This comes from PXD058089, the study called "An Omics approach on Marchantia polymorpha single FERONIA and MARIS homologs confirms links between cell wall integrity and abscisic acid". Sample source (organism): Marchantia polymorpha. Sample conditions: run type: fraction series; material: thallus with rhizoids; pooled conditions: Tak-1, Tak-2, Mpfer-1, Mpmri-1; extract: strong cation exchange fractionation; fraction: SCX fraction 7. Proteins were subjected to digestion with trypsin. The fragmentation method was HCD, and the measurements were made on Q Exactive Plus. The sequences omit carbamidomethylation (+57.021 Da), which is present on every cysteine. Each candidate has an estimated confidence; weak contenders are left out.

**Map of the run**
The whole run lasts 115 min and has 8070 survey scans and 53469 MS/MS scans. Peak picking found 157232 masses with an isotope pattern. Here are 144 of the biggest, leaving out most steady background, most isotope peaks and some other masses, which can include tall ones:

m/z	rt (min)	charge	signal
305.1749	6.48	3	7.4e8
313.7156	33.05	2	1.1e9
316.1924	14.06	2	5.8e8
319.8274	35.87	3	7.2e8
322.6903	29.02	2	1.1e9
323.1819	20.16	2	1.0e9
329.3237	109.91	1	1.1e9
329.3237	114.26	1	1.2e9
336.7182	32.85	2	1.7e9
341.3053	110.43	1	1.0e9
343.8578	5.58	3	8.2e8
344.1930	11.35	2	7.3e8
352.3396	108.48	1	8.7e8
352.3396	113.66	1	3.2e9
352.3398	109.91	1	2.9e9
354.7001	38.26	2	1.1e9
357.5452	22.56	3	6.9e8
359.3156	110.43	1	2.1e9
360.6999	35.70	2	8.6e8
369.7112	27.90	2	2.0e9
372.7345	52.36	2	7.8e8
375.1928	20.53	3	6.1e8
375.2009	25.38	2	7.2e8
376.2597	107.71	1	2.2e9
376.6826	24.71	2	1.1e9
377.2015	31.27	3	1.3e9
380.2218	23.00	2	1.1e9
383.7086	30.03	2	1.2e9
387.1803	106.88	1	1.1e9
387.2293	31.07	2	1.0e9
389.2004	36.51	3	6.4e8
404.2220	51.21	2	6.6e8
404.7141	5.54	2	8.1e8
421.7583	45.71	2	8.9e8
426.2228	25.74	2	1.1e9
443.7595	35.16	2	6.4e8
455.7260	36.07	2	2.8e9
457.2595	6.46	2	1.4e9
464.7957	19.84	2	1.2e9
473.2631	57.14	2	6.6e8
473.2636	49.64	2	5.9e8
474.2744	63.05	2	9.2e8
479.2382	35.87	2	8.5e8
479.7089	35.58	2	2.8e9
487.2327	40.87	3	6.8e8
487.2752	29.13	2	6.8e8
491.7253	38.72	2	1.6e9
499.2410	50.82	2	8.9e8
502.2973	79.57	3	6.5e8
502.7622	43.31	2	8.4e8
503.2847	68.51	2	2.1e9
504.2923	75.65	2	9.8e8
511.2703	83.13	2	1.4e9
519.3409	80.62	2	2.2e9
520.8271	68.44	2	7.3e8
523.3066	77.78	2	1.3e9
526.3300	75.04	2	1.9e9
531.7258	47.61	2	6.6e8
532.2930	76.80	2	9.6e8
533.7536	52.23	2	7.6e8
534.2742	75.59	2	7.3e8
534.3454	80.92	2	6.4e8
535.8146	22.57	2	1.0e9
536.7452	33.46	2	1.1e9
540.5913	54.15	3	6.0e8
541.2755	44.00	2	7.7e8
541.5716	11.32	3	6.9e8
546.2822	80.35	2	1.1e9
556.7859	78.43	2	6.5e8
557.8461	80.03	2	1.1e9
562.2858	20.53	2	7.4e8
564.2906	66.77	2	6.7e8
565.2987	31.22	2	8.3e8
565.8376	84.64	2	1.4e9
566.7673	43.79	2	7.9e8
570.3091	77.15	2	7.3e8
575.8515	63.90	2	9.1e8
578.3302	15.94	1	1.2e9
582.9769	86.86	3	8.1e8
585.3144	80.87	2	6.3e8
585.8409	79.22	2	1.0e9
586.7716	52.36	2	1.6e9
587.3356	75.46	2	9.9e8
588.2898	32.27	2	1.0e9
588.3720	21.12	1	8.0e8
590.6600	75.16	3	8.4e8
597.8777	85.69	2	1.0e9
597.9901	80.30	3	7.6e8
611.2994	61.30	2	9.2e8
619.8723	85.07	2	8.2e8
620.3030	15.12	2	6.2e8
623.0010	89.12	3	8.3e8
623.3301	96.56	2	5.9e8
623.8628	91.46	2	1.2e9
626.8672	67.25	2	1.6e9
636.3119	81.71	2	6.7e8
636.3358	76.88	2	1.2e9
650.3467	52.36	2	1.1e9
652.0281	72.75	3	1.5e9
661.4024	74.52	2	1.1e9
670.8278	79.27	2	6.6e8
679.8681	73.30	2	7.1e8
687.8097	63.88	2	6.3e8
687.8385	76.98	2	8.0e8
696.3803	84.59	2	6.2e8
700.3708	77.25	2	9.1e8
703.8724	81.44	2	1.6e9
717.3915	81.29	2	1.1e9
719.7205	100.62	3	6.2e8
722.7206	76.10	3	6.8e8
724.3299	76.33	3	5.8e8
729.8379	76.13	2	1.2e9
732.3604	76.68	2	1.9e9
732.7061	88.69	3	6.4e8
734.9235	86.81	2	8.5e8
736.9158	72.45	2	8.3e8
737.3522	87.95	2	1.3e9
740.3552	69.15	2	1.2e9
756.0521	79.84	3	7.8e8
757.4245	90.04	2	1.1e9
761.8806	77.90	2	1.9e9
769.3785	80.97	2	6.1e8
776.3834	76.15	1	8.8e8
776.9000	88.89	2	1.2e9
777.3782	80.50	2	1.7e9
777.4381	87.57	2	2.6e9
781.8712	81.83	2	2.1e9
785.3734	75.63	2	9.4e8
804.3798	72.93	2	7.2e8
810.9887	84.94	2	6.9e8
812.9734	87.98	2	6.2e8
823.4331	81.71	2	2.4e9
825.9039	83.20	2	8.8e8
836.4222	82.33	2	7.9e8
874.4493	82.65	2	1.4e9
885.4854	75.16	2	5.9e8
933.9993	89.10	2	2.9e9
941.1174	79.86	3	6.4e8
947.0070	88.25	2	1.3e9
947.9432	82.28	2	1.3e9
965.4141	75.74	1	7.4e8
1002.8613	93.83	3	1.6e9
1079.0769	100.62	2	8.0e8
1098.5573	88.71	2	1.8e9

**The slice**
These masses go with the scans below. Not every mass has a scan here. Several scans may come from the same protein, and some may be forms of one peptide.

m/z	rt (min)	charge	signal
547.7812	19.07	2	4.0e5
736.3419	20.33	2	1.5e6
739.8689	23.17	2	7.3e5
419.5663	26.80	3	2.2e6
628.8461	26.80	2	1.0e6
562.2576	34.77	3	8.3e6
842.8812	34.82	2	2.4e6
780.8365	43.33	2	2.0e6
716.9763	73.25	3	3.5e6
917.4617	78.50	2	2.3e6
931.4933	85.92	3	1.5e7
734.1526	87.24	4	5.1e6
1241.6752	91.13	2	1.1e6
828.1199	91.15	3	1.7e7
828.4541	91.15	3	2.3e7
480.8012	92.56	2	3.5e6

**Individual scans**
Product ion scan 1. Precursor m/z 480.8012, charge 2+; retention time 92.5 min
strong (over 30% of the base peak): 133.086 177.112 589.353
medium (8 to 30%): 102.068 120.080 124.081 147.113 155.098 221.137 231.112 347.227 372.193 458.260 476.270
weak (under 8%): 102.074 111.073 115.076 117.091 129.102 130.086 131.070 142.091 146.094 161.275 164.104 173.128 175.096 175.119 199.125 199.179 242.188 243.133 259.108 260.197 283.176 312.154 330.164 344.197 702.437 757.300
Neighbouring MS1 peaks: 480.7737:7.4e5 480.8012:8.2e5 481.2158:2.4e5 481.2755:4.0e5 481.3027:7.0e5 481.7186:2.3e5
Possible sequences: none found

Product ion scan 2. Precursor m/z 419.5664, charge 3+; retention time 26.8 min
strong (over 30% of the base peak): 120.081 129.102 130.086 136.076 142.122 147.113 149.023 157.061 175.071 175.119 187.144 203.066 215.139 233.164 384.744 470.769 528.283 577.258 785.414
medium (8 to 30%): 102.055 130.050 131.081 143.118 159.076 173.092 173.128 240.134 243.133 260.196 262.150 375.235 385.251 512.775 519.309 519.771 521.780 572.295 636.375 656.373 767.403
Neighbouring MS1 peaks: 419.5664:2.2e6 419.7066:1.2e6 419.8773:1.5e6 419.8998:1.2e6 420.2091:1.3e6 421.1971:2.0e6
Possible sequences: {"LTGTVEHTGTLK": "99%"}
From: Uncharacterized protein (AXG93_4010s1000, A0A176VIM7)
Peak annotations: y1-H2O 129.102; y1 147.113; b2 215.139; a2 187.144; y1-NH3 130.086; y7 785.414; y10^2 521.780; E immonium 102.055; y6 656.373; y2 260.196; y10-H2O^2 512.775; y5 519.309; y7-H2O 767.403

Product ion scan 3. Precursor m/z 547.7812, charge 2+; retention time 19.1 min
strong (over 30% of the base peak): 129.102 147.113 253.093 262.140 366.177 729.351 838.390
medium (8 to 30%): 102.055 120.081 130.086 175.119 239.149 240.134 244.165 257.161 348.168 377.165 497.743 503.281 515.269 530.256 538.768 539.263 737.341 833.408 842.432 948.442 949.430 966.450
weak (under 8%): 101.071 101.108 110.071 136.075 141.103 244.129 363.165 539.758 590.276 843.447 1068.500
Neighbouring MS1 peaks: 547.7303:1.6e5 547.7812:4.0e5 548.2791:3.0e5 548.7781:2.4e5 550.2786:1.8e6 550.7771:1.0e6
Possible sequences: {"KQTFNVDDK": "90%"}
From: Phytocyanin domain-containing protein (AXG93_3658s1230, A0A176VM63)
Peak annotations: y1-H2O 129.102; y2 262.140; y1 147.113; y7 838.390; b7 833.408; y1-NH3 130.086; precursor-NH3^2 539.263; y8 966.450; y8-NH3 949.430; y3 377.165; b2-NH3 240.134; y6 737.341; b2-H2O 239.149; b8 948.442; F immonium 120.081; precursor-H2O^2 538.768; b2 257.161; y2-H2O 244.129; y5 590.276; Q immonium 101.071; a1 101.108; internal TFN 363.165

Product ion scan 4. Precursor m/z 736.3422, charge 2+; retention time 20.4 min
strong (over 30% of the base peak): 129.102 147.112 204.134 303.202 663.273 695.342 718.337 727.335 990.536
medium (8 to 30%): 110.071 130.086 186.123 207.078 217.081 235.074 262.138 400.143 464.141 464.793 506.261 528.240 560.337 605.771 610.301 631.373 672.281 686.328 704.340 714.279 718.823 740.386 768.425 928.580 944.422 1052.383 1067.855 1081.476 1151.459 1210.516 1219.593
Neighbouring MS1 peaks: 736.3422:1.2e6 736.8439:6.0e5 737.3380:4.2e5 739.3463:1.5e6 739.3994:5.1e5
Possible sequences: {"SEEDLRVDHEDK": "50%", "another sequence or form": "50%"}
From: Uncharacterized protein (AXG93_4010s1000, A0A176VIM7), if the peptide is right
Peak annotations: precursor-H2O^2 727.335; y1-H2O 129.102; b11^2 663.273; y1 147.112; b8 944.422; y2 262.138; y8^2 506.261; y4 528.240; b10 1210.516; y1-NH3 130.086; b10^2 605.771; H immonium 110.071; b9 1081.476; b2 217.081

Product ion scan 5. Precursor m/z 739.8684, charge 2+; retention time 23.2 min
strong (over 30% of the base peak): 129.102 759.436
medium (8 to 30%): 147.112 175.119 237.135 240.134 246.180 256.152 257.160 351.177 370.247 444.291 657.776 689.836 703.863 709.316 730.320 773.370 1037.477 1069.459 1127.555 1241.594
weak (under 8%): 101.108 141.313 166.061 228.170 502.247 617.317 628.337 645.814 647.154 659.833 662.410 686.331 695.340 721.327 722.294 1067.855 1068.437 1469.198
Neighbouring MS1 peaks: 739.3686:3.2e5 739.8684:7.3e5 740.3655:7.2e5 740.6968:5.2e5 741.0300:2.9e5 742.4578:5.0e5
Possible sequences: {"VHNPSAVSPSPEEK with an M+1 precursor": "99%"}
From: Uncharacterized protein (AXG93_4010s1000, A0A176VIM7)
Peak annotations: y1-H2O 129.102; b2 237.135; b3 351.177; y11 1127.555; y1 147.112; y12 1241.594; y13^2 689.836; y7 773.370; y4 502.247; K immonium 101.108; y6 686.331

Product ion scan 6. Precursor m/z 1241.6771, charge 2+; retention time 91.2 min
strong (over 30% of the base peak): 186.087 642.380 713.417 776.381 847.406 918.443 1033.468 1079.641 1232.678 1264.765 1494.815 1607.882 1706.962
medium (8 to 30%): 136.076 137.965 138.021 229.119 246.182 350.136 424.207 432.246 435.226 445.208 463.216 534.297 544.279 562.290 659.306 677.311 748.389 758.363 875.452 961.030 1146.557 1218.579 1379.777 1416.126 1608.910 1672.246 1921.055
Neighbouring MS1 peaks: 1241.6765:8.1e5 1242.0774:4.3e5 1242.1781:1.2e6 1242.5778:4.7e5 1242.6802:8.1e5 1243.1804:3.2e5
Possible sequences: {"EYGLVDVVIDDGKPGLVAPLGEVK": "99%"}
From: ATP-dependent Clp protease proteolytic subunit (AXG93_1440s1170, A0A176W3A0)
Peak annotations: y11 1079.641; y6 642.380; precursor-H2O^2 1232.678; b7 776.381; y13 1264.765; y7 713.417; y16 1607.882; y17 1706.962; y15 1494.815; b8 875.452; b6 677.311; y14 1379.777; b7-H2O 758.363; b4 463.216; b5 562.290; b6-H2O 659.306; b3 350.136; y2 246.182; b5-H2O 544.279; y19^2 961.030; b4-H2O 445.208; internal ID 229.119; y19 1921.055; b11 1218.579; a7 748.389; y4 432.246; Y immonium 136.076

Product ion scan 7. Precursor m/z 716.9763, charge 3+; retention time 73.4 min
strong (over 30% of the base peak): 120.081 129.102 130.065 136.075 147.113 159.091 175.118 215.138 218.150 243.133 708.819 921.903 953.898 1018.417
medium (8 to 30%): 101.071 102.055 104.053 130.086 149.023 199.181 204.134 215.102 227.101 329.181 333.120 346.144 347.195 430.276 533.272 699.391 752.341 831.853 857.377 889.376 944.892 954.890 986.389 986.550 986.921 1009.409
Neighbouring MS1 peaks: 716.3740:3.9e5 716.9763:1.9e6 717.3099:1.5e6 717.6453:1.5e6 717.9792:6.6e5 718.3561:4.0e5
Possible sequences: {"IEEDTDRDYFM(ox)NAWEAK": "99%"}
From: ATP-dependent Clp protease proteolytic subunit (AXG93_1440s1170, A0A176W3A0)
Peak annotations: a2 215.138; b2 243.133; y15^2 953.898; y1-H2O 129.102; y16^2 1018.417; y15-CH4SO^2 921.903; F immonium 120.081; y2 218.150; W immonium 159.091; Y immonium 136.075; y1 147.113; M immonium 104.053; internal M(ox)NA 333.120; E immonium 102.055; y14^2 889.376; y1-NH3 130.086; y4 533.272; y3-H2O 329.181; y15-H2O^2 944.892; y13^2 831.853; y16-H2O^2 1009.409; y14-CH4SO^2 857.377; y3 347.195

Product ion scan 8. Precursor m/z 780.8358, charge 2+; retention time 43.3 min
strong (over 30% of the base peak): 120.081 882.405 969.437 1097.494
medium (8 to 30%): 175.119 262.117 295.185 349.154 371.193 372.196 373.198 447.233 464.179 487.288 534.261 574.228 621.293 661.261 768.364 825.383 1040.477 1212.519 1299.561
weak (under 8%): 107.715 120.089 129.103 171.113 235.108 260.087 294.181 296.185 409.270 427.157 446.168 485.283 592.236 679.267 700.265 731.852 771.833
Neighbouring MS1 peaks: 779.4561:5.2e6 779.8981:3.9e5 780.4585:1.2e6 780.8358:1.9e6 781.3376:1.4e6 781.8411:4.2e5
Possible sequences: {"GGFSDGASGGFSSGSGAR": "99%"}
From: C3H1-type domain-containing protein (AXG93_2376s1040, A0A176VET2)
Peak annotations: y11 969.437; F immonium 120.081; y10 882.405; y13 1097.494; y7 621.293; y14 1212.519; y12 1040.477; y9 825.383; y15 1299.561; b3 262.117; y6 534.261; b7-H2O 574.228; y5 447.233; y1 175.119; y8 768.364; y4-H2O 372.196; b4 349.154; b5 464.179; b8-H2O 661.261; b5-H2O 446.168; b7 592.236; internal SDG 260.087; internal FS 235.108; b8 679.267; precursor-H2O^2 771.833

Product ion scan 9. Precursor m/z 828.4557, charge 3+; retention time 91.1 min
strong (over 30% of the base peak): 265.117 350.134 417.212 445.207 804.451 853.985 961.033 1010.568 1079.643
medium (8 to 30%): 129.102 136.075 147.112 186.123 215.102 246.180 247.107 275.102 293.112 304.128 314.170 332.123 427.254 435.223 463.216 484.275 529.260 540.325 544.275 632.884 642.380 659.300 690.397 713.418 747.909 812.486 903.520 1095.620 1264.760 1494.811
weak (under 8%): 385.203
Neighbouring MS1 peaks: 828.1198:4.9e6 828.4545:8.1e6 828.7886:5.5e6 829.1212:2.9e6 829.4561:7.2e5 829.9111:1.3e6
Possible sequences: {"EYGLVDVVIDDGKPGLVAPLGEVK with an M+1 precursor": "99%"}
From: ATP-dependent Clp protease proteolytic subunit (AXG93_1440s1170, A0A176W3A0)
Peak annotations: y11 1079.643; y19^2 961.033; a2 265.117; y17^2 853.985; y20^2 1010.568; y16^2 804.451; b4-H2O 445.207; b3 350.134; internal VDV 314.170; y6 642.380; b2-H2O 275.102; y1-H2O 129.102; y22^2 1095.620; y7 713.418; y18^2 903.520; y15^2 747.909; b5-H2O 544.275; y2 246.180; a4 435.223; b3-H2O 332.123; b4 463.216; internal VD 215.102; b2 293.112; b6-H2O 659.300; y14^2 690.397; Y immonium 136.075; internal GK 186.123; y15 1494.811; y8 812.486; internal LVDV 427.254; y13^2 632.884; y1 147.112; y11^2 540.325; y13 1264.760

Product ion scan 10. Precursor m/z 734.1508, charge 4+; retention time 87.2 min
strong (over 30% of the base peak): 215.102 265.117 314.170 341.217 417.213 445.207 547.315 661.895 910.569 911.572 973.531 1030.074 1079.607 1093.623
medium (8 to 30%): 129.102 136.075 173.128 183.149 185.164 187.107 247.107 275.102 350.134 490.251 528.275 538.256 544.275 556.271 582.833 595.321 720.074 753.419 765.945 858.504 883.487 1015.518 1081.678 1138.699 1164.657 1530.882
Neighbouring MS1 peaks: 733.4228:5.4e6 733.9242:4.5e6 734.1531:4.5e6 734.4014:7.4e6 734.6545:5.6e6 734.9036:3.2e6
Compared with scan 6, the neutral mass is about 451.23 Da heavier. Shared peaks include scan 6's b3. Shifted by that mass: scan 6's y4 to 883.487 (y8 here), y6 to 1093.623 (y10 here), y7 to 1164.657 (y11 here), y11 to 1530.882 (y15 here).
Possible sequences: {"EYGLVDVVIDDGKPGLVAPLGEVKEPPK": "90%"}
From: ATP-dependent Clp protease proteolytic subunit (AXG93_1440s1170, A0A176W3A0)
Peak annotations: a2 265.117; y3 341.217; internal VDV 314.170; y10^2 547.315; y20^2 1030.074; y10 1093.623; y19^2 973.531; internal VD 215.102; b4-H2O 445.207; y21^2 1079.607; b2-H2O 275.102; y15^2 765.945; y1-H2O 129.102; b3 350.134; y8 883.487; internal VD-CO 187.107; y11^2 582.833; y11 1164.657; y17^2 858.504; Y immonium 136.075; y21^3 720.074; y15 1530.882; b5-H2O 544.275

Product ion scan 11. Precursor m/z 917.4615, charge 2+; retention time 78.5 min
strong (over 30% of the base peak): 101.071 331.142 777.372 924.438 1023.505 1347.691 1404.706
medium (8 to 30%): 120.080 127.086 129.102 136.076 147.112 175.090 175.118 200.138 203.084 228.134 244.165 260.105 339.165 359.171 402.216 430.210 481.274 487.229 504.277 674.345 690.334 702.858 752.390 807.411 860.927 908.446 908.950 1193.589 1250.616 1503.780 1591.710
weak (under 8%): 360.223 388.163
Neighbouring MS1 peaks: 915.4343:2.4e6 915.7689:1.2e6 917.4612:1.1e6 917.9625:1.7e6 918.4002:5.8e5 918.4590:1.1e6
Possible sequences: {"AMQVGPGGLVFSGEGSGGVK": "99%"}
From: C3H1-type domain-containing protein (AXG93_2376s1040, A0A176VET2)
Peak annotations: b3 331.142; y16 1404.706; y15 1347.691; Q immonium 101.071; y10 924.438; y11 1023.505; y9 777.372; y15^2 674.345; b2 203.084; y16^2 702.858; y8 690.334; y17 1503.780; precursor-NH3^2 908.950; b4 430.210; internal MQ 260.105; y1-H2O 129.102; F immonium 120.080; a2 175.090; y1 147.112; internal QV 228.134; y6 504.277; internal QV-CO 200.138; b5 487.229; precursor-H2O^2 908.446; y18-H2O^2 807.411; internal MQV 359.171; y17^2 752.390; a4 402.216; y4 360.223

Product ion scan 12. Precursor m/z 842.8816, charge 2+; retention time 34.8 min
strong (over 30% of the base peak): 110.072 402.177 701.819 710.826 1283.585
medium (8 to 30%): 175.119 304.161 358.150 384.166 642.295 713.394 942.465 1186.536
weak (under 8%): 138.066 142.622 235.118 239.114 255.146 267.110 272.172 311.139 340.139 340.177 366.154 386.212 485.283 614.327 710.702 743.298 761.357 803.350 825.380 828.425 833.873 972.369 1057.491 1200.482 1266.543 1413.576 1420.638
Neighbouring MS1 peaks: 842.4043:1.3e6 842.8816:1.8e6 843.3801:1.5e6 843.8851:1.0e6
Possible sequences: {"YTHPEDNDVEVNPR": "99%"}
From: C3H1-type domain-containing protein (AXG93_2376s1040, A0A176VET2)
Peak annotations: y11 1283.585; y12^2 710.826; b3 402.177; H immonium 110.072; y12-H2O^2 701.819; b3-H2O 384.166; y11^2 642.295; y1 175.119; y10 1186.536; y6 713.394; y8 942.465; y9 1057.491; precursor-H2O^2 833.873; y2 272.172; internal HP 235.118; y4 485.283; y5 614.327; y3 386.212; y13^2 761.357; internal TH 239.114; y2-NH3 255.146; b10 1200.482; b6 743.298; b8 972.369; y7 828.425; y12 1420.638

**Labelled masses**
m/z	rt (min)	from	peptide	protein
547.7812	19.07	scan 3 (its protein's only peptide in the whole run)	KQTFNVDDK	Phytocyanin domain-containing protein (A0A176VM63) (rests on one peptide)
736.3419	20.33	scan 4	SEEDLRVDHEDK (uncertain)	Uncharacterized protein (A0A176VIM7), if the peptide is right
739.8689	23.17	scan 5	VHNPSAVSPSPEEK with an M+1 precursor	Uncharacterized protein (A0A176VIM7)
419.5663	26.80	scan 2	LTGTVEHTGTLK	Uncharacterized protein (A0A176VIM7)
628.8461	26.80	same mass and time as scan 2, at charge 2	LTGTVEHTGTLK	Uncharacterized protein (A0A176VIM7)
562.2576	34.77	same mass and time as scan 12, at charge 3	YTHPEDNDVEVNPR	C3H1-type domain-containing protein (A0A176VET2)
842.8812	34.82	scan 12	YTHPEDNDVEVNPR	C3H1-type domain-containing protein (A0A176VET2)
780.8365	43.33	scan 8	GGFSDGASGGFSSGSGAR	C3H1-type domain-containing protein (A0A176VET2)
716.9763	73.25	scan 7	IEEDTDRDYFM(ox)NAWEAK	ATP-dependent Clp protease proteolytic subunit (A0A176W3A0)
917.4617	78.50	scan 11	AMQVGPGGLVFSGEGSGGVK	C3H1-type domain-containing protein (A0A176VET2)
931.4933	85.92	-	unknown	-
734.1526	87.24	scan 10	EYGLVDVVIDDGKPGLVAPLGEVKEPPK	ATP-dependent Clp protease proteolytic subunit (A0A176W3A0)
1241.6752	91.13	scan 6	EYGLVDVVIDDGKPGLVAPLGEVK	ATP-dependent Clp protease proteolytic subunit (A0A176W3A0)
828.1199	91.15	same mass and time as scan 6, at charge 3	EYGLVDVVIDDGKPGLVAPLGEVK	ATP-dependent Clp protease proteolytic subunit (A0A176W3A0)
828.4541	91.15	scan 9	EYGLVDVVIDDGKPGLVAPLGEVK with an M+1 precursor	ATP-dependent Clp protease proteolytic subunit (A0A176W3A0)
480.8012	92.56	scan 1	unknown	-

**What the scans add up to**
- Scans 2 and 5: 2 peptides of Uncharacterized protein (AXG93_4010s1000, A0A176VIM7). These scans cover residues 100-113 and 1248-1259 of its 1317 residues. Scan 4 may belong here too.
- Scans 6, 7, 9 and 10: 3 peptides of ATP-dependent Clp protease proteolytic subunit (AXG93_1440s1170, A0A176W3A0). These scans cover residues 246-290 of its 328 residues.
- Scans 8, 11 and 12: 3 peptides of C3H1-type domain-containing protein (AXG93_2376s1040, A0A176VET2). These scans cover residues 90-107, 378-391 and 444-463 of its 530 residues.